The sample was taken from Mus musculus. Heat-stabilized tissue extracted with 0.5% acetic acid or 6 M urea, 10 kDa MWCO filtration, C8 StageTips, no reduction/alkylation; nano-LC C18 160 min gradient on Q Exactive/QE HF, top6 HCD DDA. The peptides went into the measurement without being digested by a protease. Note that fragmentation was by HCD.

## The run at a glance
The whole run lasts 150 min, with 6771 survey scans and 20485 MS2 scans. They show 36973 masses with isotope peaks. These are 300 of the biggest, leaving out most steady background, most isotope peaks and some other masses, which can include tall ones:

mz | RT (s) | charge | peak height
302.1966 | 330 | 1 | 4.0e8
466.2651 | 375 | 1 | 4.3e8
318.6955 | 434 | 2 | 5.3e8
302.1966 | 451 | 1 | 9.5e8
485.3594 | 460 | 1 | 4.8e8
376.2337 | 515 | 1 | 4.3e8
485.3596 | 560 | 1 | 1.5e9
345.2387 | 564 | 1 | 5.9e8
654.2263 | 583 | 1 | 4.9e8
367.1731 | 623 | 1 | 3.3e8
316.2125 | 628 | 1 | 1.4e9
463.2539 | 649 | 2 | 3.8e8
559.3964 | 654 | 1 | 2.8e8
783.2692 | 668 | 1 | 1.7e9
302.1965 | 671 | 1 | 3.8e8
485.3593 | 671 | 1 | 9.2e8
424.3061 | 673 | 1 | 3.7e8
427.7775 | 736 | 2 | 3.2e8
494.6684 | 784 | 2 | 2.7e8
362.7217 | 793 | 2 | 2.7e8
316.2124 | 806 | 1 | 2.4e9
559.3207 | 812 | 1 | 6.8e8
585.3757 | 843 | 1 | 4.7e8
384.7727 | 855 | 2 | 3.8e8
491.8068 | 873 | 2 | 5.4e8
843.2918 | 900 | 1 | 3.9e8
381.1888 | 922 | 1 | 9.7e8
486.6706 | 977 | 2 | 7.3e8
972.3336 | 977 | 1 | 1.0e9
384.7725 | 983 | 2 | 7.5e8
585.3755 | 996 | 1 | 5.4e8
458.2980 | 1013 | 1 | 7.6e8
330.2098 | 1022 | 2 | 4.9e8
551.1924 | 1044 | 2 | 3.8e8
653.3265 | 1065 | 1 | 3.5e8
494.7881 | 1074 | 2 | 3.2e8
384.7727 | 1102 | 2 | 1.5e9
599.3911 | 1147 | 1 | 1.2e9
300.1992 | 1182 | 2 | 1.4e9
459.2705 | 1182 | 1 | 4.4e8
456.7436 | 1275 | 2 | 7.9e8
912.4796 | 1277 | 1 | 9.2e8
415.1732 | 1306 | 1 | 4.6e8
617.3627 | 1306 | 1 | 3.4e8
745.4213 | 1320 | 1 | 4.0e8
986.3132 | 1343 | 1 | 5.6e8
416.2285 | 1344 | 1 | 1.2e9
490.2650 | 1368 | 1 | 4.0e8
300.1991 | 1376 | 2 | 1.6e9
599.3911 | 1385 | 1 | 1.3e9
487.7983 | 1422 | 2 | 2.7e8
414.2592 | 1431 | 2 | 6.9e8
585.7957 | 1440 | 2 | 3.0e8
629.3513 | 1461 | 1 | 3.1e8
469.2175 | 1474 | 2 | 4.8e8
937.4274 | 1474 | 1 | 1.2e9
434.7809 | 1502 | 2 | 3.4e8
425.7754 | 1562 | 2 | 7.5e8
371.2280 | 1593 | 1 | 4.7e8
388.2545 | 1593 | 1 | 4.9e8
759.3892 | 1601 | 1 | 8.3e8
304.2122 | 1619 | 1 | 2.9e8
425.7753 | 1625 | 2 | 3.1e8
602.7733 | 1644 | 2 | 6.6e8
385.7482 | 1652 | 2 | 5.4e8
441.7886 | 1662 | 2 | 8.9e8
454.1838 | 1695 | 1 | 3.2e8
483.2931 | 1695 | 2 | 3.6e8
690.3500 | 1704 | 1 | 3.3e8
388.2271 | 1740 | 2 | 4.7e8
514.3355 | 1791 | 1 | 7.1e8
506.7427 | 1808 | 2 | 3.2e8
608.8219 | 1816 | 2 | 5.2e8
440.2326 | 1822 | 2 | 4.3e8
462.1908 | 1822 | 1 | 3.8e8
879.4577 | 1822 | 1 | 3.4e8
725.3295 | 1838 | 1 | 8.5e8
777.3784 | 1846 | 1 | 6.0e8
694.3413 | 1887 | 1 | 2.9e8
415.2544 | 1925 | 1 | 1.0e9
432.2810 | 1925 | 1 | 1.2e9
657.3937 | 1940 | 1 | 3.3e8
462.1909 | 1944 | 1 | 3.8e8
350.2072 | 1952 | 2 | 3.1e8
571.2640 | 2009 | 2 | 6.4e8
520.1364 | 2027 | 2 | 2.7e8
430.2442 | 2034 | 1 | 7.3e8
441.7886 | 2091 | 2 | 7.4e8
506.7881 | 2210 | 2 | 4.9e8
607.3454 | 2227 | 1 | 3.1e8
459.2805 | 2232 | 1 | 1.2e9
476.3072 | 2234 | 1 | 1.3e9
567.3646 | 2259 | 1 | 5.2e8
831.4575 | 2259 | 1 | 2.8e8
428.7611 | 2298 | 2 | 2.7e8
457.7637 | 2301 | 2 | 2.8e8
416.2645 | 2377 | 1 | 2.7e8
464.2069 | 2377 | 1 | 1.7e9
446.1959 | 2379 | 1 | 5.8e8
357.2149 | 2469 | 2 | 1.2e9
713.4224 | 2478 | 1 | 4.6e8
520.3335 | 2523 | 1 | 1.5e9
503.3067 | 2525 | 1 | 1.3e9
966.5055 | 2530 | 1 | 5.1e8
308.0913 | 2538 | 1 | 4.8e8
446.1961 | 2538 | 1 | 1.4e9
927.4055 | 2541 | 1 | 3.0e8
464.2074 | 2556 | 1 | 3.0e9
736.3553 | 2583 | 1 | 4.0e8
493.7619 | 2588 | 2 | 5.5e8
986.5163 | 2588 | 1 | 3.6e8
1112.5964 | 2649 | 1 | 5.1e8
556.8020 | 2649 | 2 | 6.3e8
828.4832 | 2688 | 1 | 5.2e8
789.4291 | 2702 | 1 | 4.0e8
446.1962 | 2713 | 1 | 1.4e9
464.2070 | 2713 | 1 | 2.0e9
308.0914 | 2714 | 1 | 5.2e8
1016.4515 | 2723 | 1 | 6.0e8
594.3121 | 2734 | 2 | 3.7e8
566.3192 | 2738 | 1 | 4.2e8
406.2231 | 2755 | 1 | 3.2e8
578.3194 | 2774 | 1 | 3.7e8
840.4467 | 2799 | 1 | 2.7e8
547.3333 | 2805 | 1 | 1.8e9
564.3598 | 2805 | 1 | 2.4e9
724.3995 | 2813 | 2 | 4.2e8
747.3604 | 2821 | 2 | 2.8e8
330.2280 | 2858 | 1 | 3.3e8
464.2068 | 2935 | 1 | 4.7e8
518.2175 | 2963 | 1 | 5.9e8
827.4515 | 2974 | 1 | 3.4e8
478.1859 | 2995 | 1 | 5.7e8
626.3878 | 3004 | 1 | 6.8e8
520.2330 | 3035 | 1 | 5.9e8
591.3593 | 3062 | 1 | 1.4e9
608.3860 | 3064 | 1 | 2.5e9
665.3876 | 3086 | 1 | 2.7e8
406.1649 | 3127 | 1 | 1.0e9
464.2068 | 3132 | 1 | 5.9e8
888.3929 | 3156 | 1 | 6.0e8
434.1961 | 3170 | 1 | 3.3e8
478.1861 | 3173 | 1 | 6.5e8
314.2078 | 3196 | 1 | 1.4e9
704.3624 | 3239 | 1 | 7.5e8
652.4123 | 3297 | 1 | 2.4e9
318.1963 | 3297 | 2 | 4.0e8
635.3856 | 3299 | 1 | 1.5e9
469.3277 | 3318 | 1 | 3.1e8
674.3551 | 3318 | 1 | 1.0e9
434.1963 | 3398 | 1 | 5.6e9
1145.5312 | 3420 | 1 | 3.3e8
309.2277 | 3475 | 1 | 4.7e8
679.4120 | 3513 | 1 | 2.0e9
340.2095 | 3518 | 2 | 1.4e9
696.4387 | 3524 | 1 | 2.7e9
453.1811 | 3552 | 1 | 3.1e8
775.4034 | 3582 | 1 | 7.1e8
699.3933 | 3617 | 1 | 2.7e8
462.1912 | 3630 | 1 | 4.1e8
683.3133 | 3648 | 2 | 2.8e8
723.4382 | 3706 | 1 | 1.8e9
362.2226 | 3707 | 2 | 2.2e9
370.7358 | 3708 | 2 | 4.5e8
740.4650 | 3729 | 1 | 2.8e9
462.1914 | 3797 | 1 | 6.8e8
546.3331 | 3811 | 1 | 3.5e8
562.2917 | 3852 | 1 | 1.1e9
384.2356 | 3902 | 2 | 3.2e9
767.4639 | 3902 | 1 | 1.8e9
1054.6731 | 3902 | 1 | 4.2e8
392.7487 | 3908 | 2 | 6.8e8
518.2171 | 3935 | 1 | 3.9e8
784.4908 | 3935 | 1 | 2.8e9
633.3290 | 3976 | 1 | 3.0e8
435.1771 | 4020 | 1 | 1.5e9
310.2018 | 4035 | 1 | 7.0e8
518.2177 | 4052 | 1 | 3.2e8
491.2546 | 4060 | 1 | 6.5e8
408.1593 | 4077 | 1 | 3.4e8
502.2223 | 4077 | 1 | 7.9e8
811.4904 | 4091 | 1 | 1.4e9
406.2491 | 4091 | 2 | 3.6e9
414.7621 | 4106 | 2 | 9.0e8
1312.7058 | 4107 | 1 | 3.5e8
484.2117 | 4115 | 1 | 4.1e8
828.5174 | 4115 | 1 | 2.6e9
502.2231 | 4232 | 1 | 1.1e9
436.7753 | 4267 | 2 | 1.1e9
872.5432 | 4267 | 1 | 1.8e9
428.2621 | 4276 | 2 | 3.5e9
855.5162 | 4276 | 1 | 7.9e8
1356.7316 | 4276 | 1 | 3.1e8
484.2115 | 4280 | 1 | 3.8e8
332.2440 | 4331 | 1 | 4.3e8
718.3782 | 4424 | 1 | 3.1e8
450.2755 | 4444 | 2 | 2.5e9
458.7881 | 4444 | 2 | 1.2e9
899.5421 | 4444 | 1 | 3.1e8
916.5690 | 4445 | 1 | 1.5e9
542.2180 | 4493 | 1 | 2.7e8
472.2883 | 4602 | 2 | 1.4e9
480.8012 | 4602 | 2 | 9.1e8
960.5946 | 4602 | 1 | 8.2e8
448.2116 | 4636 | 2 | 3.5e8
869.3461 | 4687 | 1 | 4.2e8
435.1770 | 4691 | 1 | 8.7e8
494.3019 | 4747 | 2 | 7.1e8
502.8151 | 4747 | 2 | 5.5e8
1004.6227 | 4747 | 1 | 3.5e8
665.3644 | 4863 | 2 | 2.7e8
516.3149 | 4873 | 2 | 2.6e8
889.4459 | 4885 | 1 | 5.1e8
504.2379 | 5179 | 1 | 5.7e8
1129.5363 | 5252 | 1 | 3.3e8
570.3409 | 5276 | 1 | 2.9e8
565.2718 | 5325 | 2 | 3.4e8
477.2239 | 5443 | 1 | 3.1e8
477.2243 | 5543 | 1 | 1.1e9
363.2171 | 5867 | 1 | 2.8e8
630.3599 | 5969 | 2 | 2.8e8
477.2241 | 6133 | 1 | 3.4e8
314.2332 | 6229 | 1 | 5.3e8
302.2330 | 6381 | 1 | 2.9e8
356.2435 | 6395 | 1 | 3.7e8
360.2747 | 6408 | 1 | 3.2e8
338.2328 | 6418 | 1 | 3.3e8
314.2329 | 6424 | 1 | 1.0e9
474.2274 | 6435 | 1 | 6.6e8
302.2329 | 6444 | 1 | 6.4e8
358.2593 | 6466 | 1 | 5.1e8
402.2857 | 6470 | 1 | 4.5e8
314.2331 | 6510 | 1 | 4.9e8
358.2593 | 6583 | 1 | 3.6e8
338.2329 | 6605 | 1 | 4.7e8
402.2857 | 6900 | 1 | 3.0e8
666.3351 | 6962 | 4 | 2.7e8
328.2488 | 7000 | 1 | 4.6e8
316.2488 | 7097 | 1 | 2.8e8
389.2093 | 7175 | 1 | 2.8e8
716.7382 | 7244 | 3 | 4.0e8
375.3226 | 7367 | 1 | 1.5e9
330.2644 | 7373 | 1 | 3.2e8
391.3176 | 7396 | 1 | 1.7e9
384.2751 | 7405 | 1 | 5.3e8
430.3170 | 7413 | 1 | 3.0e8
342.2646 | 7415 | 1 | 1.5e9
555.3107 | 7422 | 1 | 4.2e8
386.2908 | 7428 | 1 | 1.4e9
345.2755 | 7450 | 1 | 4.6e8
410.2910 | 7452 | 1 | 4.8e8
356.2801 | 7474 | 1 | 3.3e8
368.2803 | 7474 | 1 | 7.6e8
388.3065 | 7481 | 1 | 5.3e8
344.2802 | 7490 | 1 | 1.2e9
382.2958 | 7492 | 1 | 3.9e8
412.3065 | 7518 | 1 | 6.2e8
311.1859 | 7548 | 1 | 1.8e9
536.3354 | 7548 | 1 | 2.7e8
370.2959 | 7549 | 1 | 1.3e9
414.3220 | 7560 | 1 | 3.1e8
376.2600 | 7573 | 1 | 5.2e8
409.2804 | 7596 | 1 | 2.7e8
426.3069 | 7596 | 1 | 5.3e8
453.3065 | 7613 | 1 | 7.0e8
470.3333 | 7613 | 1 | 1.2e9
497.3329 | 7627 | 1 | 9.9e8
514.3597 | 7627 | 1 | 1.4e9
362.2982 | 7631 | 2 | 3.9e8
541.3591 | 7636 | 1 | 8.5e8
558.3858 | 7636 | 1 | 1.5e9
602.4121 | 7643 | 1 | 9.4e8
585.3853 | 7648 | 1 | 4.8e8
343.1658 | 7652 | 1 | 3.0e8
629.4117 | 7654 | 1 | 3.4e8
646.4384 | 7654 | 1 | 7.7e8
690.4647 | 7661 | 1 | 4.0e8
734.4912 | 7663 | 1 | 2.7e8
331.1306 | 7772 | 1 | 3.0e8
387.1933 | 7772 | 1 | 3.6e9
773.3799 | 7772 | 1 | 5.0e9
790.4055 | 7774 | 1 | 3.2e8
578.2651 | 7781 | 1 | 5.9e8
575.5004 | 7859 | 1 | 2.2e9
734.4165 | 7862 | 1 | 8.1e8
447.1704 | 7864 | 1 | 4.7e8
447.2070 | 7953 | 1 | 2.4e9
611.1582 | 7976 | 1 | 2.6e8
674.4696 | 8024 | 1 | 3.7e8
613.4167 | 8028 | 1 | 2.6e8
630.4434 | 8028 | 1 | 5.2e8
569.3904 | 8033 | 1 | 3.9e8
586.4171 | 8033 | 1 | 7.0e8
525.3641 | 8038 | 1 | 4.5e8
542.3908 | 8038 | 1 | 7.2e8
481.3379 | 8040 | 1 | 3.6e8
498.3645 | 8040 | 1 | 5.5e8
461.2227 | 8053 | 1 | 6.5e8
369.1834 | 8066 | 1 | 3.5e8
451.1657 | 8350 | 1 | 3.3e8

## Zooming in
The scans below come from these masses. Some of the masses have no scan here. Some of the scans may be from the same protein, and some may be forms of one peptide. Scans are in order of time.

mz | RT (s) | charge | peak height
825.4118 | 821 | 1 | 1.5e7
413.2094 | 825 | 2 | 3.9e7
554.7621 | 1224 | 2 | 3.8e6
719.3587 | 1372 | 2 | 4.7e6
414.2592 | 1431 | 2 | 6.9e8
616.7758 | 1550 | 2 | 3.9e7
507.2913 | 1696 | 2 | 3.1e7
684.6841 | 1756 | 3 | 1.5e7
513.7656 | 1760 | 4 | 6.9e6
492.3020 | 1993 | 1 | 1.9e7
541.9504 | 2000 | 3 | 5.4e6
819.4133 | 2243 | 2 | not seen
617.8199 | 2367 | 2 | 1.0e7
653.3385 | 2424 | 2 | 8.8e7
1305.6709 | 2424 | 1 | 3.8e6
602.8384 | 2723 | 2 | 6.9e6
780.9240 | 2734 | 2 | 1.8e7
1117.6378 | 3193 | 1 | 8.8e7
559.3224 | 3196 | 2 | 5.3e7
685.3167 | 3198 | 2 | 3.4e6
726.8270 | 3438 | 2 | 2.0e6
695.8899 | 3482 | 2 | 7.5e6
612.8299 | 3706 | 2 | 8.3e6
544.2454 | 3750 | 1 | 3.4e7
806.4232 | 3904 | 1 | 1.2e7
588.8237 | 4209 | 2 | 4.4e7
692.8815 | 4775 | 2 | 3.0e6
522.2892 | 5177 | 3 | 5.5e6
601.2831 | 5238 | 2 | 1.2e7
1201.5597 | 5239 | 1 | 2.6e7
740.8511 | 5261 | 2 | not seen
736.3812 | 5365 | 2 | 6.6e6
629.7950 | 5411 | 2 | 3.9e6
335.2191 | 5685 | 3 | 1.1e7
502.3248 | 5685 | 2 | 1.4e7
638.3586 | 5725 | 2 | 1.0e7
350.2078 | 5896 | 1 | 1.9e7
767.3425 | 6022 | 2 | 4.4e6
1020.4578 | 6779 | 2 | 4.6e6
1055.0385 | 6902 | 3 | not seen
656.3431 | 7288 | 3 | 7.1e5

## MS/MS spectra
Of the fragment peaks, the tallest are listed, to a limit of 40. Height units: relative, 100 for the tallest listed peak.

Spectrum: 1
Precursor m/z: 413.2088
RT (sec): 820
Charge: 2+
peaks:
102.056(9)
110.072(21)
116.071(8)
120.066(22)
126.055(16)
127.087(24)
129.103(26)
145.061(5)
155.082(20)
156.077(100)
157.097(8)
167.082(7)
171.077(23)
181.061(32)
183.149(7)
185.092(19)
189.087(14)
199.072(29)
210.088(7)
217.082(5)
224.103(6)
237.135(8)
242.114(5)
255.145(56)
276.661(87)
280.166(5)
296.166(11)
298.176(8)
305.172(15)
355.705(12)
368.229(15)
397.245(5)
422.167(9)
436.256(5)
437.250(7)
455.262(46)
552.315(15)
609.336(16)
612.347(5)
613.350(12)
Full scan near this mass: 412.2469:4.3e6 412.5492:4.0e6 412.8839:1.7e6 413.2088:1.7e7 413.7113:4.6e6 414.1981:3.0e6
Call: ESGPSIVH
Confidence: very high, 99%
Close rivals: none
Source protein: Actin, cytoplasmic 1 (Actb, P60710) (or a close relative)
Annotation:
a1: 102.056
H immonium: 110.072
int GP-CO: 127.087
int SG: 145.061
int GP: 155.082
y1: 156.077
int PS-CO: 157.097
int PS-H2O: 167.082
int PS: 185.092
a2: 189.087
b2-H2O: 199.072
b2: 217.082
int SGP-H2O: 224.103
y2-H2O: 237.135
int SGP: 242.114
y2: 255.145
y5++: 276.661
int PSI-H2O: 280.166
y6-H2O++: 296.166
int PSI: 298.176
y6++: 305.172
y3: 368.229
int PSIV: 397.245
y4-H2O: 437.250
y4: 455.262
y5: 552.315
y6: 609.336

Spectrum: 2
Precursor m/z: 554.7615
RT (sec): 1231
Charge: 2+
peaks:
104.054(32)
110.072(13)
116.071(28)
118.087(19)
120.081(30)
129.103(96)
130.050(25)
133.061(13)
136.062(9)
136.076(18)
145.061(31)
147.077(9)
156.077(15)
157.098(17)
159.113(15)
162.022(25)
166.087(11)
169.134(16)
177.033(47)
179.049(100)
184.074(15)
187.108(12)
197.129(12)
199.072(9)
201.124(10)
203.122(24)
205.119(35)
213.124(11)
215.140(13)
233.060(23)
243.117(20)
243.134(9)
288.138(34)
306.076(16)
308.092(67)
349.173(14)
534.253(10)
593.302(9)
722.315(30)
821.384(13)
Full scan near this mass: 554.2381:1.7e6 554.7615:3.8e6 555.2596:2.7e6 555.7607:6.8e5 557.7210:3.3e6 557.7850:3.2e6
Call: GVMVGMGQKDS
Confidence: very high, 99%
Close rivals: none
Source protein: Actin, cytoplasmic 1 (Actb, P60710) (or a close relative)
Annotation:
M immonium: 104.054
a2: 129.103
b2: 157.098
b3: 288.138
y3: 349.173
y5: 534.253
y7: 722.315
y8: 821.384

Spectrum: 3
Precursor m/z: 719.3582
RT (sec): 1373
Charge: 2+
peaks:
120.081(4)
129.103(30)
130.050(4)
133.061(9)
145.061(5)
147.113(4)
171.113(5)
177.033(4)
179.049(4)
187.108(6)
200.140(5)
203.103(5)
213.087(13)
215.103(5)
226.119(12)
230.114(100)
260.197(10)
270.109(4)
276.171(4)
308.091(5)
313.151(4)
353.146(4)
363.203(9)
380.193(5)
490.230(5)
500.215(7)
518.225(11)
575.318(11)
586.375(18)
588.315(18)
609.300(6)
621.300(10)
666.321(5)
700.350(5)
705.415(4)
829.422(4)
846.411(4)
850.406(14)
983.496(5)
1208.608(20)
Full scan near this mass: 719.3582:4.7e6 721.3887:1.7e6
Call: KFSPGAPSGPGPQPN
Confidence: very high, 99%
Close rivals: none
Source protein: Zyxin (Zyx, Q62523)
Annotation:
F immonium: 120.081
y1: 133.061
int SG: 145.061
y2-NH3: 213.087
int PQ: 226.119
y2: 230.114
b2: 276.171
int SPGA: 313.151
b3: 363.203
int PGPQ: 380.193
b6: 588.315
y6: 609.300
y7: 666.321
b9: 829.422
y9: 850.406
b11: 983.496
b13: 1208.608

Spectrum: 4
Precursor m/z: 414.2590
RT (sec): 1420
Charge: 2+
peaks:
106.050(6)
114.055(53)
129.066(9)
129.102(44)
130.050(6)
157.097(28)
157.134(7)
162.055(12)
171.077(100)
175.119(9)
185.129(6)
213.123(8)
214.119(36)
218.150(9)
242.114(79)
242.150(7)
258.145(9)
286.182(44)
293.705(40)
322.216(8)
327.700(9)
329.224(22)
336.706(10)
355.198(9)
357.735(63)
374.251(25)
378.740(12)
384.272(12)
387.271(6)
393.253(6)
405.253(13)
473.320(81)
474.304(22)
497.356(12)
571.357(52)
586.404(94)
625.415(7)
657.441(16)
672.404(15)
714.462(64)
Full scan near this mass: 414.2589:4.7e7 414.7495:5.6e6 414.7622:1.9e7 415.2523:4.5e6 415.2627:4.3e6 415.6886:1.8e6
Call: (+42.01)-AGALVRKA
Confidence: very high, 99%
Close rivals: none
Source protein: Mitochondrial pyruvate carrier 1 (Mpc1, P63030)
Annotation:
b1: 114.055
int GA: 129.066
int AL-CO: 157.134
b2: 171.077
int AL: 185.129
a3: 214.119
y2: 218.150
b3: 242.114
int GAL: 242.150
y5++: 293.705
y6++: 329.224
b4: 355.198
y7++: 357.735
y3: 374.251
int VRK: 384.272
parent-H2O++: 405.253
y4: 473.320
int LVRK: 497.356
y5: 586.404
y6: 657.441
y7: 714.462

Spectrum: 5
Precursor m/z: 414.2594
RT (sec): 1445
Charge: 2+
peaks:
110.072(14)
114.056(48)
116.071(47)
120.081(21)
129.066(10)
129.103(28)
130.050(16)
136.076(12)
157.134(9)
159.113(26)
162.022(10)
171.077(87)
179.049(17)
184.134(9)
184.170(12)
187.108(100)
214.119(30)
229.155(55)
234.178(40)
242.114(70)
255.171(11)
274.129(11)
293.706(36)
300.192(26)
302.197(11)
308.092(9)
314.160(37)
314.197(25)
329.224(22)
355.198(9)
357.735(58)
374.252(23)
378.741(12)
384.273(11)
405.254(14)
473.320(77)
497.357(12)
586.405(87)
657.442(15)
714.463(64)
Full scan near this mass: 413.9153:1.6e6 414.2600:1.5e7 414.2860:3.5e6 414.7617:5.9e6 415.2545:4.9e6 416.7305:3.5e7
The same precursor as scan 4 and at about the same time. The peaks in common include scan 4's y3, y4, y5, y5++, y6, y6++, y7 and y7++.
Call: (+42.01)-AGALVRKA
Confidence: very high, 99%
Close rivals: none
Source protein: Mitochondrial pyruvate carrier 1 (Mpc1, P63030)
Annotation:
b1: 114.056
int GA: 129.066
b2: 171.077
a3: 214.119
b3: 242.114
y5++: 293.706
y6++: 329.224
b4: 355.198
y7++: 357.735
y3: 374.252
int VRK: 384.273
parent-H2O++: 405.254
y4: 473.320
int LVRK: 497.357
y5: 586.405
y6: 657.442
y7: 714.463

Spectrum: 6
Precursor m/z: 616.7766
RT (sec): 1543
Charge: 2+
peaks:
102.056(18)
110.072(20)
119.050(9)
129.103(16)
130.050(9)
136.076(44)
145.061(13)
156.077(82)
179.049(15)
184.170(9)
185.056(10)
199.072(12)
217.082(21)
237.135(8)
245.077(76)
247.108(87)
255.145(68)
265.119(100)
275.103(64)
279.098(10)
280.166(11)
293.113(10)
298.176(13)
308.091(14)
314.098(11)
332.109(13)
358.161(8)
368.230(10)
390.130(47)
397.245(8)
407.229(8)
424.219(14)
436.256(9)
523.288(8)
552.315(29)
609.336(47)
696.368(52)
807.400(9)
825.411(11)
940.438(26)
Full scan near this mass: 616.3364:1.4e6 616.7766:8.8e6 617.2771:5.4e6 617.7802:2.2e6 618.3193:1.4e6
Against scan 1, the neutral mass is about 407.14 Da heavier. The peaks in common include scan 1's y1, y2, y3, y5 and y6.
Call: EYDESGPSIVH
Confidence: very high, 99%
Close rivals: none
Source protein: Actin, cytoplasmic 1 (Actb, P60710) (or a close relative)
Annotation:
a1: 102.056
H immonium: 110.072
Y immonium: 136.076
int SG: 145.061
y1: 156.077
int ES-H2O: 199.072
int ES: 217.082
y2-H2O: 237.135
int DE: 245.077
y2: 255.145
a2: 265.119
b2-H2O: 275.103
int YD: 279.098
int PSI-H2O: 280.166
b2: 293.113
int PSI: 298.176
int DES-H2O: 314.098
int DES: 332.109
y3: 368.230
b3-H2O: 390.130
int PSIV: 397.245
y5: 552.315
y6: 609.336
y7: 696.368
y8-H2O: 807.400
y8: 825.411
y9: 940.438

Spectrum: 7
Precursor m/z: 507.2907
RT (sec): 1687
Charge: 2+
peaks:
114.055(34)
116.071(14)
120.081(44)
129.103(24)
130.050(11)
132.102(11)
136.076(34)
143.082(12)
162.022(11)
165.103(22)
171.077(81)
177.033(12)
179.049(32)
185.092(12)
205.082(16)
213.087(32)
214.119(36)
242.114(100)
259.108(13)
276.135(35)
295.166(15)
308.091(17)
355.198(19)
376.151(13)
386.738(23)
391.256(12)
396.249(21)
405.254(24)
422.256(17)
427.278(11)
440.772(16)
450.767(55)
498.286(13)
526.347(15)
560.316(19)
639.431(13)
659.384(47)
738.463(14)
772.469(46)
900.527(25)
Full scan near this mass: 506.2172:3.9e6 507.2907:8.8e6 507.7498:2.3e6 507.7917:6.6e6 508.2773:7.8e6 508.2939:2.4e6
Compared with scan 5, this peptide measures about 186.06 Da heavier. Shared peaks include that scan's b1, b2, b3 and b4. Moved by the same mass, divided by the ion's charge: that scan's y3 to 560.316 (y5 here), y4 to 659.384 (y6 here), y5 to 772.469 (y7 here), y5++ to 386.738 (y7++ here), y6++ to 422.256 (y8++ here).
Call: (+42.01)-AGALVRKAAD
Confidence: very high, 99%
Close rivals: none
Source protein: Mitochondrial pyruvate carrier 1 (Mpc1, P63030)
Annotation:
b1: 114.055
a2: 143.082
b2: 171.077
y2: 205.082
a3: 214.119
b3: 242.114
b4: 355.198
y7++: 386.738
b8-H2O++: 396.249
b8++: 405.254
y8++: 422.256
int RKAA: 427.278
b9++: 440.772
y9++: 450.767
parent-H2O++: 498.286
y5: 560.316
y6: 659.384
b7: 738.463
y7: 772.469
y9: 900.527

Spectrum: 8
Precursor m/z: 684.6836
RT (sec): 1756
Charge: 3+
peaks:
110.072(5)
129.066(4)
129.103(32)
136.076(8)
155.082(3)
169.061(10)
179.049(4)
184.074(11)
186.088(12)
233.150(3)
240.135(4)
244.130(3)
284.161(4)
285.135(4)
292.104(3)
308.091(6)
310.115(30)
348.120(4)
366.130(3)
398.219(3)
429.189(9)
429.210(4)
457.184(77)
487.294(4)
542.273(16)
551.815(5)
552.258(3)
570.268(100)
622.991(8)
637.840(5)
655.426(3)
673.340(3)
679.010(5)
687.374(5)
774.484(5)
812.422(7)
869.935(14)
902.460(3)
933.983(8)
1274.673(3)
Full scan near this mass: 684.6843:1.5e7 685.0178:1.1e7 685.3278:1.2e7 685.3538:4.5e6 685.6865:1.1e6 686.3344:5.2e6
Call: GQKDSYVGDEAQSKRGILT
Confidence: very high, 99%
Close rivals: none
Source protein: Actin, cytoplasmic 1 (Actb, P60710) (or a close relative)
Annotation:
Y immonium: 136.076
b2-NH3: 169.061
b2: 186.088
y2: 233.150
int DSY-H2O: 348.120
int DSY: 366.130
b4: 429.210
y9++: 487.294
y10++: 551.815
y17+++: 622.991
y12++: 637.840
parent-NH3+++: 679.010
y13++: 687.374
y7: 774.484
y15++: 812.422
y16++: 869.935
y17++: 933.983
y12: 1274.673

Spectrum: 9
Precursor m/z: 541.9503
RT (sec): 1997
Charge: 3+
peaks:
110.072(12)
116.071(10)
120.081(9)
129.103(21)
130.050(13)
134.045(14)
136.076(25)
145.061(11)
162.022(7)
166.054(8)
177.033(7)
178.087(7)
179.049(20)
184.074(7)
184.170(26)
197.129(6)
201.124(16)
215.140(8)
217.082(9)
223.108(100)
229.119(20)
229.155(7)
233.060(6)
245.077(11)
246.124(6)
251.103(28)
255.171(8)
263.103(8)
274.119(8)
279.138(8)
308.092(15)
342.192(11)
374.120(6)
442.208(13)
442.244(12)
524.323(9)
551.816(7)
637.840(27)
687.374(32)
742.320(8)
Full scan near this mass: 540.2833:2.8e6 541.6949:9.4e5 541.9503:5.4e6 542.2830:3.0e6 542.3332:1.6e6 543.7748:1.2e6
Relative to scan 8, the neutral mass is about 428.20 Da lighter. Recurring here: that scan's y10++, y12++ and y13++.
Call: SYVGDEAQSKRGILT
Confidence: low, 60%
Close rivals: none
Source protein: Actin, cytoplasmic 1 (Actb, P60710) (or a close relative), if the peptide is right
Annotation:
Y immonium: 136.076
y2-H2O: 215.140
a2: 223.108
b2: 251.103
y10++: 551.816
y12++: 637.840
y13++: 687.374

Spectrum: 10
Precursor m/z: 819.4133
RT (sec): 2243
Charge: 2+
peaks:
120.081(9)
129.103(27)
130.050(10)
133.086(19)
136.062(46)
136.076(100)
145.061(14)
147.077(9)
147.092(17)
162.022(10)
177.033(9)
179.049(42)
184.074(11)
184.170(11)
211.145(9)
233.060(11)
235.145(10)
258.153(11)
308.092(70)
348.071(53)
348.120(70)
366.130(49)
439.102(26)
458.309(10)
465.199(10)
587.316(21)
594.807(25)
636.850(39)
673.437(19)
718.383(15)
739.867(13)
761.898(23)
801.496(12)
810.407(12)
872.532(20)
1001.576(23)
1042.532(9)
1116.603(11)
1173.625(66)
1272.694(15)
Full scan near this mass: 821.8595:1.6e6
Call: DSYVGDEAQSKRGIL
Confidence: very high, 99%
Close rivals: none
Source protein: Actin, cytoplasmic 1 (Actb, P60710) (or a close relative)
Annotation:
Y immonium: 136.076
b3-H2O: 348.120
b3: 366.130
y4: 458.309
b4: 465.199
y11++: 587.316
y12++: 636.850
y6: 673.437
y13++: 718.383
y14++: 761.898
y7: 801.496
parent-H2O++: 810.407
y8: 872.532
y9: 1001.576
y10: 1116.603
y11: 1173.625
y12: 1272.694

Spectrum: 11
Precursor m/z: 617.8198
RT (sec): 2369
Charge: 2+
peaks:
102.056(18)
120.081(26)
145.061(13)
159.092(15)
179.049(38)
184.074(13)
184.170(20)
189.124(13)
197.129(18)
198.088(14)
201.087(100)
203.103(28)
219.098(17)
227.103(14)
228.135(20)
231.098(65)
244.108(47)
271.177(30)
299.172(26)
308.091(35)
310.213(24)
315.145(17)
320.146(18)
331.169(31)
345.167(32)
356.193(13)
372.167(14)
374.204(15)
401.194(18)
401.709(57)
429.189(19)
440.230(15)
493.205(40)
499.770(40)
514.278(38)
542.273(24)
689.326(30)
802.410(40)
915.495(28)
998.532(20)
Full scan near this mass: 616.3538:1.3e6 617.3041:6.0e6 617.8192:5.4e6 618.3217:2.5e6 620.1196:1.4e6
Call: PEEHPVLLTEA
Confidence: very high, 99%
Close rivals: none
Source protein: Actin, cytoplasmic 1 (Actb, P60710) (or a close relative)
Annotation:
E immonium: 102.056
y2-H2O: 201.087
y2: 219.098
b2: 227.103
int PVL: 310.213
y3: 320.146
b6++: 345.167
b7++: 401.709
b4: 493.205
b9-H2O++: 499.770
b6: 689.326
b7: 802.410
b8: 915.495
b9-H2O: 998.532

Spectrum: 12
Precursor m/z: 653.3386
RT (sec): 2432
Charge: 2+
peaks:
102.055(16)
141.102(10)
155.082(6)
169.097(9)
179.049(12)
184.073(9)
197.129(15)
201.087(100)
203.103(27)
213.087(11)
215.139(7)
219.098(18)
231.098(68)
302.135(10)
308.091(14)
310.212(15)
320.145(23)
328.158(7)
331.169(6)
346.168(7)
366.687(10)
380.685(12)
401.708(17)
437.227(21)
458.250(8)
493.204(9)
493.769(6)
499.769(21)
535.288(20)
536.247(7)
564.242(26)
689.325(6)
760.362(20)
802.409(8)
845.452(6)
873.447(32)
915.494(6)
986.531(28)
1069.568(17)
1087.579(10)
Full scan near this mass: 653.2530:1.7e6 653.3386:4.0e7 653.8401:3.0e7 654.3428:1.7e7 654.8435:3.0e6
Compared with scan 11, this peptide measures about 71.04 Da heavier. Recurring here: that scan's y2 and y3. Shifted by that mass, divided by the ion's charge: scan 11's b4 to 564.242 (b5 here), b6 to 760.362 (b7 here), b6++ to 380.685 (b7++ here), b7 to 873.447 (b8 here), b7++ to 437.227 (b8++ here).
Call: APEEHPVLLTEA
Confidence: high, 95%
Close rivals: none
Source protein: Actin, cytoplasmic 1 (Actb, P60710) (or a close relative)
Annotation:
E immonium: 102.055
a2: 141.102
b2: 169.097
int PV: 197.129
y2-H2O: 201.087
int TE-CO: 203.103
int TE-H2O: 213.087
int LT: 215.139
y2: 219.098
int TE: 231.098
y3-H2O: 302.135
int PVL: 310.212
y3: 320.145
b7++: 380.685
b8++: 437.227
int PEEH: 493.204
b9++: 493.769
b10-H2O++: 535.288
a5: 536.247
b5: 564.242
int PEEHPV: 689.325
b7: 760.362
a8: 845.452
b8: 873.447
b9: 986.531
b10-H2O: 1069.568
b10: 1087.579

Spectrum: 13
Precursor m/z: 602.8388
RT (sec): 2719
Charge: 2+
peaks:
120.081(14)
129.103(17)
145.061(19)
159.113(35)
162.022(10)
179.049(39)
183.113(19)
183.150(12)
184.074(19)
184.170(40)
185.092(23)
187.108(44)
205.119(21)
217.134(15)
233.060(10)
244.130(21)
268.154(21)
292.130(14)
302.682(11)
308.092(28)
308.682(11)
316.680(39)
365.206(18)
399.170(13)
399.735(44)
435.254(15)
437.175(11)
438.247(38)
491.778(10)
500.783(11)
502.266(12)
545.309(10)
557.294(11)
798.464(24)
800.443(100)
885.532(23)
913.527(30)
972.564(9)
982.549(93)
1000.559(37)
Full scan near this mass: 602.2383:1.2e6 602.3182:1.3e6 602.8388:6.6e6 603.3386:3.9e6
Call: (+42.01)-AAPRPPPAISVS
Confidence: very high, 98%
Close rivals: none
Source protein: Zyxin (Zyx, Q62523)
Annotation:
b2: 185.092
y2-H2O: 187.108
y2: 205.119
b6++: 316.680
b7++: 365.206
b4: 438.247
b10-H2O++: 491.778
b10++: 500.783
b8: 800.443
a9: 885.532
b9: 913.527
a10: 972.564
b10-H2O: 982.549
b10: 1000.559

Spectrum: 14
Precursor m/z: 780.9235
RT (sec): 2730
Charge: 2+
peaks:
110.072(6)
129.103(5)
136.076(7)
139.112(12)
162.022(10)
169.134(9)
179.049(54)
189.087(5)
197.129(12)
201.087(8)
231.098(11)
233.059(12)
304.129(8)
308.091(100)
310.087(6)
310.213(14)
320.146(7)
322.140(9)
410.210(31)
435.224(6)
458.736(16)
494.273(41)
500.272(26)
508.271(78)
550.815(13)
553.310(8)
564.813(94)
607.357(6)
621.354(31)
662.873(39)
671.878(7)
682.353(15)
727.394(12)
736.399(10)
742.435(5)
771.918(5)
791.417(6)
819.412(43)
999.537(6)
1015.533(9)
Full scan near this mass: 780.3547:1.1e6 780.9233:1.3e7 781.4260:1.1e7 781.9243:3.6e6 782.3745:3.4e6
Relative to scan 12, the neutral mass is about 255.17 Da heavier. Recurring here: that scan's y3. Shifted by that mass, divided by the ion's charge: that scan's b5 to 819.412 (b7 here), b7 to 1015.533 (b9 here), b7++ to 508.271 (b9++ here), b8++ to 564.813 (b10++ here), b9++ to 621.354 (b11++ here).
Call: RVAPEEHPVLLTEA
Confidence: very high, 99%
Close rivals: none
Source protein: Actin, cytoplasmic 1 (Actb, P60710) (or a close relative)
Annotation:
H immonium: 110.072
int PV-CO: 169.134
int PV: 197.129
y2-H2O: 201.087
int TE: 231.098
int PVL: 310.213
y3: 320.146
b7++: 410.210
b8++: 458.736
b9++: 508.271
b5: 553.310
b10++: 564.813
b11++: 621.354
b12-H2O++: 662.873
b12++: 671.878
b6: 682.353
b13-H2O++: 727.394
b13++: 736.399
y7: 742.435
parent-H2O++: 771.918
a7: 791.417
b7: 819.412
b9: 1015.533

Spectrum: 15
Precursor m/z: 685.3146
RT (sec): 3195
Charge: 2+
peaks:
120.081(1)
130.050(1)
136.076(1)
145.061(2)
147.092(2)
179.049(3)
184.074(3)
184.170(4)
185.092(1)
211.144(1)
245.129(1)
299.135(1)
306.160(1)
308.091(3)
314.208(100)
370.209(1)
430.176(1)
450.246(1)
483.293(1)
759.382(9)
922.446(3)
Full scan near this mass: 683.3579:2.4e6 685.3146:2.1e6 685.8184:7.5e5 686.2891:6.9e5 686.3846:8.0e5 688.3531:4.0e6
Call: GGTTMYPGIADRM
Confidence: high, 90%
Close rivals: none
Source protein: Actin, cytoplasmic 1 (Actb, P60710) (or a close relative)
Annotation:
Y immonium: 136.076
b4-H2O: 299.135
y2: 306.160
b5-H2O: 430.176
y7: 759.382
y8: 922.446

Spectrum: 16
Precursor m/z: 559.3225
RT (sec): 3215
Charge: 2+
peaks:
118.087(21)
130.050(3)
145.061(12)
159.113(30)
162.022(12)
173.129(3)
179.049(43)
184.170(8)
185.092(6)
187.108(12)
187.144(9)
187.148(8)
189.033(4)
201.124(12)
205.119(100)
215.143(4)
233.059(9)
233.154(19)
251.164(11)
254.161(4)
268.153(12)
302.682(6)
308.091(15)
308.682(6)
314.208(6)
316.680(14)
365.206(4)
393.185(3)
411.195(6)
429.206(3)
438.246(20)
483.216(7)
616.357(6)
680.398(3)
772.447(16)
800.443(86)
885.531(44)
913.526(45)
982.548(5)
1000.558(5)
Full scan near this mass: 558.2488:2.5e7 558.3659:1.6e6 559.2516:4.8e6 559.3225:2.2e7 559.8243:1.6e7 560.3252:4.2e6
Relative to scan 13, the neutral mass is about 87.03 Da lighter. Shared peaks include that scan's b2, b4, b6++, b7++, b8, b9 and b10. Moved by the same mass: scan 13's y2 to 118.087 (y1 here).
Call: (+42.01)-AAPRPPPAISV
Confidence: very high, 99%
Close rivals: none
Source protein: Zyxin (Zyx, Q62523)
Annotation:
y1: 118.087
int IS-CO: 173.129
b2: 185.092
y2-H2O: 187.108
int IS: 201.124
y2: 205.119
int PR: 254.161
b5++: 268.153
b6++: 316.680
b7++: 365.206
b4: 438.246
int PRPPPA: 616.357
y7: 680.398
a8: 772.447
b8: 800.443
a9: 885.531
b9: 913.526
b10-H2O: 982.548
b10: 1000.558

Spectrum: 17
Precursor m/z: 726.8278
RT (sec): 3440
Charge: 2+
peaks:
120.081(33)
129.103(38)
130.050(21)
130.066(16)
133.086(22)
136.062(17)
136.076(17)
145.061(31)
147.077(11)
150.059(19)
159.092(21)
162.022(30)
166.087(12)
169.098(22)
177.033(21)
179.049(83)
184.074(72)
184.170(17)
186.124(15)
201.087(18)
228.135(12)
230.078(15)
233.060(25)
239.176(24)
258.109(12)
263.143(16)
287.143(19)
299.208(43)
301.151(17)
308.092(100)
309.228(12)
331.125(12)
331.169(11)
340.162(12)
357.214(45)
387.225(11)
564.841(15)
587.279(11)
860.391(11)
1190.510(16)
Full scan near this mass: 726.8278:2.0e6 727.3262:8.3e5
Call: GDGKTGASWTDNIM
Confidence: high, 90%
Close rivals: none
Source protein: Arpin (Arpin, Q9D0A3)
Annotation:
a2: 145.061
y1: 150.059
W immonium: 159.092
b3: 230.078
y2: 263.143
b4-H2O: 340.162
b7: 587.279
b9: 860.391
b12: 1190.510

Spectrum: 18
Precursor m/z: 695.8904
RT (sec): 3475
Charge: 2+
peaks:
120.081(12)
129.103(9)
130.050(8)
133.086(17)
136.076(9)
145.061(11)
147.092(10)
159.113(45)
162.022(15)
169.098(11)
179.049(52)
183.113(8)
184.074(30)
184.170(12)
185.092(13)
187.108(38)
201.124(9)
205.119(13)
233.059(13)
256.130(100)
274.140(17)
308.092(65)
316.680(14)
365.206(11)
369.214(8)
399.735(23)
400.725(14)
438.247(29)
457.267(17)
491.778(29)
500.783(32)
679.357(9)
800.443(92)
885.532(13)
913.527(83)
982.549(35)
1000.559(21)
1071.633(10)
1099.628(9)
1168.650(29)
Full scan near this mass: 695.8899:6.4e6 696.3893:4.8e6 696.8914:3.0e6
Compared with scan 13, the neutral mass is about 186.10 Da heavier. Shared peaks include that scan's b2, b4, b7++, b8, b9, b10, b10++ and y2.
Call: (+42.01)-AAPRPPPAISVSVS
Confidence: very high, 99%
Close rivals: none
Source protein: Zyxin (Zyx, Q62523)
Annotation:
int AP: 169.098
int IS-H2O: 183.113
b2: 185.092
y2-H2O: 187.108
int IS: 201.124
y2: 205.119
y3-H2O: 274.140
b7++: 365.206
int PAIS: 369.214
b8++: 400.725
b4: 438.247
b9++: 457.267
b10-H2O++: 491.778
b10++: 500.783
b8: 800.443
a9: 885.532
b9: 913.527
b10-H2O: 982.549
b10: 1000.559
a11: 1071.633
b11: 1099.628
b12-H2O: 1168.650

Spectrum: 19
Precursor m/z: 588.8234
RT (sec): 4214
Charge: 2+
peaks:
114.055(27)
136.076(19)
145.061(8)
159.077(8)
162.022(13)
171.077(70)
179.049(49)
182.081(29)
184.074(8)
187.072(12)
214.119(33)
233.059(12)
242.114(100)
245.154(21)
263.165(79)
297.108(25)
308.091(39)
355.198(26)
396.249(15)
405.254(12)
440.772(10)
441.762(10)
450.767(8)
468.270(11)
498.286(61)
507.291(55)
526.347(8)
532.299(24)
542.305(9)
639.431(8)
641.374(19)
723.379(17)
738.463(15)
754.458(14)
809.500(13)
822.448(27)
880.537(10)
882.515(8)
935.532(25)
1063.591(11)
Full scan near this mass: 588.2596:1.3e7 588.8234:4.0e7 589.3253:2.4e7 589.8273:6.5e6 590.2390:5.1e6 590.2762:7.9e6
Against scan 7, this peptide measures about 163.07 Da heavier. Shared peaks include that scan's b1, b2, b3, b4, b7, b8++ and b9++. Shifted by that mass, divided by the ion's charge: scan 7's y5 to 723.379 (y6 here), y6 to 822.448 (y7 here), y7 to 935.532 (y8 here), y7++ to 468.270 (y8++ here), y9 to 1063.591 (y10 here).
Call: (+42.01)-AGALVRKAADY
Confidence: very high, 99%
Close rivals: none
Source protein: Mitochondrial pyruvate carrier 1 (Mpc1, P63030)
Annotation:
b1: 114.055
Y immonium: 136.076
int AD-CO: 159.077
b2: 171.077
y1: 182.081
int AD: 187.072
a3: 214.119
b3: 242.114
y2: 297.108
b4: 355.198
b8-H2O++: 396.249
b8++: 405.254
b9++: 440.772
y8++: 468.270
b10++: 498.286
y10++: 532.299
y6: 723.379
b7: 738.463
b8: 809.500
y7: 822.448
b9: 880.537
y8: 935.532
y10: 1063.591

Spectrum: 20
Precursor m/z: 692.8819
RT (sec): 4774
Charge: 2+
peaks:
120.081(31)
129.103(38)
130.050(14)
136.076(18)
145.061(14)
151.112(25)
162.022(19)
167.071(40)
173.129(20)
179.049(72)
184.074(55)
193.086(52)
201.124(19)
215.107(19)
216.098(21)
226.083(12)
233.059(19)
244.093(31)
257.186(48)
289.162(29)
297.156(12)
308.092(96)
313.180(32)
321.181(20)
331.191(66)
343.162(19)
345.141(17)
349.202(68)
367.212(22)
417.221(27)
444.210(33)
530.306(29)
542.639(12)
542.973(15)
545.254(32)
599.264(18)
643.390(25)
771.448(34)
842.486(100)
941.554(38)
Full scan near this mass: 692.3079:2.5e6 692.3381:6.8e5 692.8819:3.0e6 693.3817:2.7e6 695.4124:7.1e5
Call: VTNEVAQLIQGGR
Confidence: very high, 99%
Close rivals: none
Source protein: Mitochondrial pyruvate carrier 1 (Mpc1, P63030)
Annotation:
a2: 173.129
b2: 201.124
y3: 289.162
b3-H2O: 297.156
int NEV: 343.162
int TNE: 345.141
y4: 417.221
b4: 444.210
y5: 530.306
y6: 643.390
y7: 771.448
y8: 842.486
y9: 941.554

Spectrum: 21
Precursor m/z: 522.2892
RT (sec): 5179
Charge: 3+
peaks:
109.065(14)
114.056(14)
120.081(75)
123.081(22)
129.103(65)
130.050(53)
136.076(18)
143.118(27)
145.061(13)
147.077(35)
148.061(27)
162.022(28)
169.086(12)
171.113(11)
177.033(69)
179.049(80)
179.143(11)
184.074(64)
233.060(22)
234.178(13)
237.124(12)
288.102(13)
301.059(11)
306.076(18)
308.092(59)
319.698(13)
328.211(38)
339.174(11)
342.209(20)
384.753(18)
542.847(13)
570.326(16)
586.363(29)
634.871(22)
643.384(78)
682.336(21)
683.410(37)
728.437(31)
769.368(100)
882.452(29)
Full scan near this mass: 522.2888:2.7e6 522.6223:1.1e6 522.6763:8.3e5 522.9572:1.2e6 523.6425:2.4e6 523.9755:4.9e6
Call: KKSPEIISGRMTFA
Confidence: high, 90%
Close rivals: none
Source protein: Mitochondrial pyruvate carrier 1 (Mpc1, P63030)
Annotation:
F immonium: 120.081
b2++: 129.103
y2: 237.124
b6++: 342.209
b5: 570.326
y6: 682.336
b6: 683.410
y7: 769.368
y8: 882.452

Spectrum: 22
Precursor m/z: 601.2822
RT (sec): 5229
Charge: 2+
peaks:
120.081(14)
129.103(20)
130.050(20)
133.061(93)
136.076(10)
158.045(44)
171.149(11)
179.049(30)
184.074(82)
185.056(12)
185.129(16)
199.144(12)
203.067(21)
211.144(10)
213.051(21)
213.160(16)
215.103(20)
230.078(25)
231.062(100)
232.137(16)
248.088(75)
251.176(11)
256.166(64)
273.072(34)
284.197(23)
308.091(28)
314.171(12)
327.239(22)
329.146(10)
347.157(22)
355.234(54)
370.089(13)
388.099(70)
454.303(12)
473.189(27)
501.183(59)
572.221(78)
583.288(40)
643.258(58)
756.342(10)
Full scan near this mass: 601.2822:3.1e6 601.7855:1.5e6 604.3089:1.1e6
Call: (+42.01)-DDDIAALVVDN
Confidence: very high, 99%
Close rivals: none
Source protein: Actin, cytoplasmic 1 (Actb, P60710)
Annotation:
a1: 130.050
y1: 133.061
b1: 158.045
int VV-CO: 171.149
int IA: 185.129
int VV: 199.144
int LV: 213.160
int VD: 215.103
y2-H2O: 230.078
y2-NH3: 231.062
y2: 248.088
int IAA: 256.166
b2: 273.072
int ALV: 284.197
int VVD: 314.171
y3-H2O: 329.146
y3: 347.157
int AALV: 355.234
b3-H2O: 370.089
b3: 388.099
a4: 473.189
b4: 501.183
b5: 572.221
b6: 643.258
b7: 756.342

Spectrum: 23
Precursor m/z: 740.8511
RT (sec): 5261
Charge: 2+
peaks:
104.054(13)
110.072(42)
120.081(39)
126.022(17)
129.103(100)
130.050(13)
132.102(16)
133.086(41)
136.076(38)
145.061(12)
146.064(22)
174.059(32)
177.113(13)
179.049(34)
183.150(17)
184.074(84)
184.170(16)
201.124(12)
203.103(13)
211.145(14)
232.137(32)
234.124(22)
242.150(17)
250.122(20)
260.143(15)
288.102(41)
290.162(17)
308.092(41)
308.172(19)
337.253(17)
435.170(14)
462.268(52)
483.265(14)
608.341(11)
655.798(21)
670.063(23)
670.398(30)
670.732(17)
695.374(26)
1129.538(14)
Call: GIHETTFNSIMKC
Confidence: high, 90%
Close rivals: none
Source protein: Actin, cytoplasmic 1 (Actb, P60710) (or a close relative)
Annotation:
M immonium: 104.054
H immonium: 110.072
F immonium: 120.081
y2: 250.122
b3-H2O: 290.162
b3: 308.172
y11++: 655.798

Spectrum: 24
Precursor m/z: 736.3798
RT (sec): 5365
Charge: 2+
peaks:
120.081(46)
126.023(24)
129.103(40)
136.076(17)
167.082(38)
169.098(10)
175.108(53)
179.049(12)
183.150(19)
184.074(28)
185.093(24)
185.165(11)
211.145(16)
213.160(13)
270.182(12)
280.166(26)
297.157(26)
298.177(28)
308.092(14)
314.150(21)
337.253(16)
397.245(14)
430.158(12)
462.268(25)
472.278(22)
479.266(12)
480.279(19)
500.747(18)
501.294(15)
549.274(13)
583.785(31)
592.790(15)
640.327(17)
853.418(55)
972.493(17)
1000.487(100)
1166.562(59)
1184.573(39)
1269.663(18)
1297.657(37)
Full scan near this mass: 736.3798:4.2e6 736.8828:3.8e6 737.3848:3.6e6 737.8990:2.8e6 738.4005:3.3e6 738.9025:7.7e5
Call: AGDDAPRAVFPSIVG
Confidence: high, 90%
Close rivals: none
Source protein: Actin, cytoplasmic 1 (Actb, P60710) (or a close relative)
Annotation:
F immonium: 120.081
int PS-H2O: 167.082
int AP: 169.098
y2: 175.108
int PS: 185.093
int IV-CO: 185.165
int IV: 213.160
y3-H2O: 270.182
int PSI-H2O: 280.166
int PSI: 298.177
int PSIV: 397.245
b5: 430.158
y5: 472.278
b10++: 500.747
b11++: 549.274
b12-H2O++: 583.785
b12++: 592.790
b13-H2O++: 640.327
b9: 853.418
a10: 972.493
b10: 1000.487
b12-H2O: 1166.562
b12: 1184.573
a13: 1269.663
b13: 1297.657

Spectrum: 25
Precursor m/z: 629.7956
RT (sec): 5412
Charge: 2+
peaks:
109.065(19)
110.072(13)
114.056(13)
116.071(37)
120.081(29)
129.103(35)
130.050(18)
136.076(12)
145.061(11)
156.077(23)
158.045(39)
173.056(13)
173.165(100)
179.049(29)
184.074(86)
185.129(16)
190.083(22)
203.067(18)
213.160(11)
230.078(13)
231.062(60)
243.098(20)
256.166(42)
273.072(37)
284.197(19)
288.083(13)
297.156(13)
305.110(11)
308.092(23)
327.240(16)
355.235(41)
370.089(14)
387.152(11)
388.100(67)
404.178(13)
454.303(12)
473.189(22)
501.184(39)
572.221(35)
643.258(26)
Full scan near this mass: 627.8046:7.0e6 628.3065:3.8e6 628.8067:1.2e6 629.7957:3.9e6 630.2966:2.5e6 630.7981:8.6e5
Compared with scan 22, this peptide measures about 57.03 Da heavier. The peaks in common include that scan's b1, b2, b3, b4, b5 and b6. Moved by the same mass: scan 22's y1 to 190.083 (y2 here), y2 to 305.110 (y3 here), y3 to 404.178 (y4 here).
Call: (+42.01)-DDDIAALVVDNG
Confidence: very high, 99%
Close rivals: none
Source protein: Actin, cytoplasmic 1 (Actb, P60710)
Annotation:
a1: 130.050
b1: 158.045
y2-NH3: 173.056
y2: 190.083
int IAA: 256.166
b2: 273.072
int ALV: 284.197
y3-NH3: 288.083
y3: 305.110
int AALV: 355.235
b3-H2O: 370.089
y4-NH3: 387.152
b3: 388.100
y4: 404.178
a4: 473.189
b4: 501.184
b5: 572.221
b6: 643.258

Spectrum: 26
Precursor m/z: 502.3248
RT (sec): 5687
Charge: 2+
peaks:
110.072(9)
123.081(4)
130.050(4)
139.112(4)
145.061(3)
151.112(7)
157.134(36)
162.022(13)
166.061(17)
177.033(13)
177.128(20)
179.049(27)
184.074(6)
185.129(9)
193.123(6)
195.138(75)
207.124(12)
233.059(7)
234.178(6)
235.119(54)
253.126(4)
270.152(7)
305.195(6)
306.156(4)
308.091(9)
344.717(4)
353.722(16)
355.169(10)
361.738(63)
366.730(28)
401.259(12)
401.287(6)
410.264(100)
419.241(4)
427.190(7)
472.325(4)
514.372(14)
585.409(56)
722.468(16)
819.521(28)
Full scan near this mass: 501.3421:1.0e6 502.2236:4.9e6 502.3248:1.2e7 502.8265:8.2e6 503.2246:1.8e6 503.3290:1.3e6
Call: ALPHAILRL
Confidence: very high, 99%
Close rivals: none
Source protein: Actin, cytoplasmic 1 (Actb, P60710) (or a close relative)
Annotation:
H immonium: 110.072
a2: 157.134
b2: 185.129
int PH-CO: 207.124
int PH: 235.119
int PHA: 306.156
y6++: 361.738
y3: 401.287
y7++: 410.264
b4: 419.241
y4: 514.372
y5: 585.409
y6: 722.468
y7: 819.521

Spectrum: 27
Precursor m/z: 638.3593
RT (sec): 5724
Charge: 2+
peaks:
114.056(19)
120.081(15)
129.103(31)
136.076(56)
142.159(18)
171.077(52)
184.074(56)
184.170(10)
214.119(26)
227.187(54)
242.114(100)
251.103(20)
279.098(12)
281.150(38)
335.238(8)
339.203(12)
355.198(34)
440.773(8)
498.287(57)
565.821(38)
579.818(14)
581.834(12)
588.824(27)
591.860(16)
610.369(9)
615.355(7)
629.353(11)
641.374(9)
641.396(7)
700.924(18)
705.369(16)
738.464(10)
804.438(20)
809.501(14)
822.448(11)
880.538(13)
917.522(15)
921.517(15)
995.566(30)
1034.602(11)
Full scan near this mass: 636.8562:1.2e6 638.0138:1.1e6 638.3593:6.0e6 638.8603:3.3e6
Against scan 19, this peptide measures about 99.07 Da heavier. Shared peaks include scan 19's b2, b3, b4, b7, b8, b9, b9++ and b10++. Shifted by that mass, divided by the ion's charge: scan 19's y1 to 281.150 (y2 here), y6 to 822.448 (y7 here), y7 to 921.517 (y8 here), y8 to 1034.602 (y9 here), y10++ to 581.834 (y11++ here).
Call: (+42.01)-AGALVRKAADYV
Confidence: very high, 99%
Close rivals: none
Source protein: Mitochondrial pyruvate carrier 1 (Mpc1, P63030)
Annotation:
b1: 114.056
Y immonium: 136.076
b2: 171.077
a3: 214.119
b3: 242.114
int DY-CO: 251.103
int DY: 279.098
y2: 281.150
b4: 355.198
b9++: 440.773
b10++: 498.287
b11++: 579.818
y11++: 581.834
b6: 610.369
parent-H2O++: 629.353
b7: 738.464
y7-H2O: 804.438
b8: 809.501
y7: 822.448
b9: 880.538
y8: 921.517
b10: 995.566
y9: 1034.602

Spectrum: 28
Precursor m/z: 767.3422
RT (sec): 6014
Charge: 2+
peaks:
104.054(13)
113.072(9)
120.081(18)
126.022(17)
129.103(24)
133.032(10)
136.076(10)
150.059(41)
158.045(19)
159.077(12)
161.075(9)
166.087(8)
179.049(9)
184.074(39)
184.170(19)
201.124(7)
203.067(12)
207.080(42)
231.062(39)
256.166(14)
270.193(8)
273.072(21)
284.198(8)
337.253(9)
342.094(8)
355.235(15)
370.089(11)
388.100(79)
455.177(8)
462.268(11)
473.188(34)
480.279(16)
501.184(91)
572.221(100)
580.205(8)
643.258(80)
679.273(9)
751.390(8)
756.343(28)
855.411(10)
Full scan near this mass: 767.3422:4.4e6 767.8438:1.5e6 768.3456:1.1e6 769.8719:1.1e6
Against scan 25, the neutral mass is about 275.09 Da heavier. Shared peaks include that scan's b1, b2, b3, b4, b5 and b6. Moved by the same mass: scan 25's y3 to 580.205 (y6 here), y4 to 679.273 (y7 here).
Call: (+42.01)-DDDIAALVVDNGSGM
Confidence: very high, 99%
Close rivals: none
Source protein: Actin, cytoplasmic 1 (Actb, P60710)
Annotation:
M immonium: 104.054
y1: 150.059
b1: 158.045
int DD-CO: 203.067
y2: 207.080
int DD: 231.062
int IAA: 256.166
b2: 273.072
int ALV: 284.198
int AALV: 355.235
b3-H2O: 370.089
b3: 388.100
a4: 473.188
b4: 501.184
b5: 572.221
y6: 580.205
b6: 643.258
y7: 679.273
b7: 756.343
b8: 855.411

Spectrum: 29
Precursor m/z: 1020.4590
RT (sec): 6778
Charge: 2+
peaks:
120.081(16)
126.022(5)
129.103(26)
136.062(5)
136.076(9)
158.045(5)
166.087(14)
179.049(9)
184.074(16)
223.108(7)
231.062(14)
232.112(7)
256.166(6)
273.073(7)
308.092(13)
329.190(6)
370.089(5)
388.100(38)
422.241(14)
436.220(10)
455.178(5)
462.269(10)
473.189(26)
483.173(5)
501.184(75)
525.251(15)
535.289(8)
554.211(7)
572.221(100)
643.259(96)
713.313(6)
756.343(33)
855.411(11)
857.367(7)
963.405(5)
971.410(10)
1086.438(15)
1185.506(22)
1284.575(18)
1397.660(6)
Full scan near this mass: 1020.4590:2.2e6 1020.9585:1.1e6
Against scan 28, this peptide measures about 506.23 Da heavier. Recurring here: that scan's b1, b2, b3, b4, b5, b6, b7 and b8. Moved by the same mass: that scan's y2 to 713.313 (y7 here), y6 to 1086.438 (y11 here), y7 to 1185.506 (y12 here).
Call: (+42.01)-DDDIAALVVDNGSGMCKAGF
Confidence: very high, 99%
Close rivals: none
Source protein: Actin, cytoplasmic 1 (Actb, P60710)
Annotation:
F immonium: 120.081
b1: 158.045
y1: 166.087
y2: 223.108
int DD: 231.062
int CK: 232.112
int IAA: 256.166
b2: 273.073
b3-H2O: 370.089
b3: 388.100
y4: 422.241
a4: 473.189
b4-H2O: 483.173
b4: 501.184
y5: 525.251
b5-H2O: 554.211
b5: 572.221
b6: 643.259
y7: 713.313
b7: 756.343
b8: 855.411
y9: 857.367
y10: 971.410
y11: 1086.438
y12: 1185.506
y13: 1284.575
y14: 1397.660

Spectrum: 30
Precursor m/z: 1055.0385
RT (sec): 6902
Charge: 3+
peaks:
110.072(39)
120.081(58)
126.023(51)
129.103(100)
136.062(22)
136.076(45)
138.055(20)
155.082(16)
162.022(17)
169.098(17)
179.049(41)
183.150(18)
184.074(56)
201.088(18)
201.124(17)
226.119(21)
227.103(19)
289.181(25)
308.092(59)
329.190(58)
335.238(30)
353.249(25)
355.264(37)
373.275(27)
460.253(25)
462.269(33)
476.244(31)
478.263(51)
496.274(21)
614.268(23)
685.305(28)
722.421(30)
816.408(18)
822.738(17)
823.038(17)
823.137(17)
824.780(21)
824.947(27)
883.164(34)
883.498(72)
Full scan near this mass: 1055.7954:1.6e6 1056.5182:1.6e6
Call: no confident match

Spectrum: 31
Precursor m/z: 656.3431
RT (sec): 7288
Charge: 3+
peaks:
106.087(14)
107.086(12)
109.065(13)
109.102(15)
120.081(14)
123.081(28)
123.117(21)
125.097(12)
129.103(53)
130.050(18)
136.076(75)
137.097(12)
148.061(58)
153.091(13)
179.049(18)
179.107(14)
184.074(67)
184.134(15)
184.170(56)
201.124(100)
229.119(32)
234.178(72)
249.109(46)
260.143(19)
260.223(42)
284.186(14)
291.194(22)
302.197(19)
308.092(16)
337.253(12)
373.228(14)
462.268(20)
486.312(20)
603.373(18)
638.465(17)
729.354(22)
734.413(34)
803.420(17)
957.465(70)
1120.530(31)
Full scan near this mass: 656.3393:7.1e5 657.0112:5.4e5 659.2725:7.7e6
Call: DLAGRDLTDYLMKILTE
Confidence: very high, 98%
Close rivals: none
Source protein: Actin, cytoplasmic 1 (Actb, P60710) (or a close relative)
Annotation:
y1-H2O: 130.050
Y immonium: 136.076
y1: 148.061
a2: 201.124
b2: 229.119
y2: 249.109
int MK: 260.143
int LMK: 373.228
int LMKI: 486.312
y5: 603.373
y6: 734.413
b14++: 803.420
b9: 957.465
b10: 1120.530

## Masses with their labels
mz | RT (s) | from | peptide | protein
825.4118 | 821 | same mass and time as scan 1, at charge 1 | ESGPSIVH | Actb (or a close relative)
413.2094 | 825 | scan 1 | ESGPSIVH | Actb (or a close relative)
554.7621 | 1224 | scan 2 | GVMVGMGQKDS | Actb (or a close relative)
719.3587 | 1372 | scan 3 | KFSPGAPSGPGPQPN | Zyx
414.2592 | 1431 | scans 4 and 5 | (+42.01)-AGALVRKA | Mpc1
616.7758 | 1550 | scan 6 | EYDESGPSIVH | Actb (or a close relative)
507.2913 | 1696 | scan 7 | (+42.01)-AGALVRKAAD | Mpc1
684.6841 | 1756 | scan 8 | GQKDSYVGDEAQSKRGILT | Actb (or a close relative)
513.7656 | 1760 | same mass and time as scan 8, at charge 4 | GQKDSYVGDEAQSKRGILT | Actb (or a close relative)
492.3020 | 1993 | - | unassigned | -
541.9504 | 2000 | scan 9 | SYVGDEAQSKRGILT (uncertain) | Actb (or a close relative), if the peptide is right
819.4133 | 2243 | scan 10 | DSYVGDEAQSKRGIL | Actb (or a close relative)
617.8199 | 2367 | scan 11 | PEEHPVLLTEA | Actb (or a close relative)
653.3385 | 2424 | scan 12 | APEEHPVLLTEA | Actb (or a close relative)
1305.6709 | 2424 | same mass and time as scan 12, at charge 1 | APEEHPVLLTEA | Actb (or a close relative)
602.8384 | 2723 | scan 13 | (+42.01)-AAPRPPPAISVS | Zyx
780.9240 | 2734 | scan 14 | RVAPEEHPVLLTEA | Actb (or a close relative)
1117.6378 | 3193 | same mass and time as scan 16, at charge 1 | (+42.01)-AAPRPPPAISV | Zyx
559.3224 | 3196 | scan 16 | (+42.01)-AAPRPPPAISV | Zyx
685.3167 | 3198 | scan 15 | GGTTMYPGIADRM | Actb (or a close relative)
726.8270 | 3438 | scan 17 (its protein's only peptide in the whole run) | GDGKTGASWTDNIM | Arpin (rests on one peptide)
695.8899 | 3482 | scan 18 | (+42.01)-AAPRPPPAISVSVS | Zyx
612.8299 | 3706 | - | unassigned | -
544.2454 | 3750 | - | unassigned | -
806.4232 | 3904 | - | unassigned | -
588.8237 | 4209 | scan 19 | (+42.01)-AGALVRKAADY | Mpc1
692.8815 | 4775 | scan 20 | VTNEVAQLIQGGR | Mpc1
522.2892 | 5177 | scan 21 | KKSPEIISGRMTFA | Mpc1
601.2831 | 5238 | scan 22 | (+42.01)-DDDIAALVVDN | Actb
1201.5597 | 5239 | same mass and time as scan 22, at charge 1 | (+42.01)-DDDIAALVVDN | Actb
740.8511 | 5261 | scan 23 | GIHETTFNSIMKC | Actb (or a close relative)
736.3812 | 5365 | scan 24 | AGDDAPRAVFPSIVG | Actb (or a close relative)
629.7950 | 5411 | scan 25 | (+42.01)-DDDIAALVVDNG | Actb
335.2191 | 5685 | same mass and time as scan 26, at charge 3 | ALPHAILRL | Actb (or a close relative)
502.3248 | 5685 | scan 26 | ALPHAILRL | Actb (or a close relative)
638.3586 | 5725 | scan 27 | (+42.01)-AGALVRKAADYV | Mpc1
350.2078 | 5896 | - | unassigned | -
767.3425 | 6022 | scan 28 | (+42.01)-DDDIAALVVDNGSGM | Actb
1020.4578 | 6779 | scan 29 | (+42.01)-DDDIAALVVDNGSGMCKAGF | Actb
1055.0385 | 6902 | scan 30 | unassigned | -
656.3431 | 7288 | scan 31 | DLAGRDLTDYLMKILTE | Actb (or a close relative)

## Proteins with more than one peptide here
- Scans 1, 2, 6, 8, 10, 11, 12, 14, 15, 22, 23, 24, 25, 26, 28, 29 and 31: 17 peptides of Actin, cytoplasmic 1 (Actb, P60710). These scans cover residues 2-36, 42-66, 95-108, 170-195, 273-285, 301-313 and 361-371 of its 375 residues. 13 of the peptides could also come from a close relative. Scan 9 may belong here too.
- Scans 3, 13, 16 and 18: 4 peptides of Zyxin (Zyx, Q62523). These scans cover residues 2-15 and 270-284 of its 564 residues.
- Scans 4, 5, 7, 19, 20, 21 and 27: 6 peptides of Mitochondrial pyruvate carrier 1 (Mpc1, P63030). These scans cover residues 2-13, 45-58 and 85-97 of its 109 residues.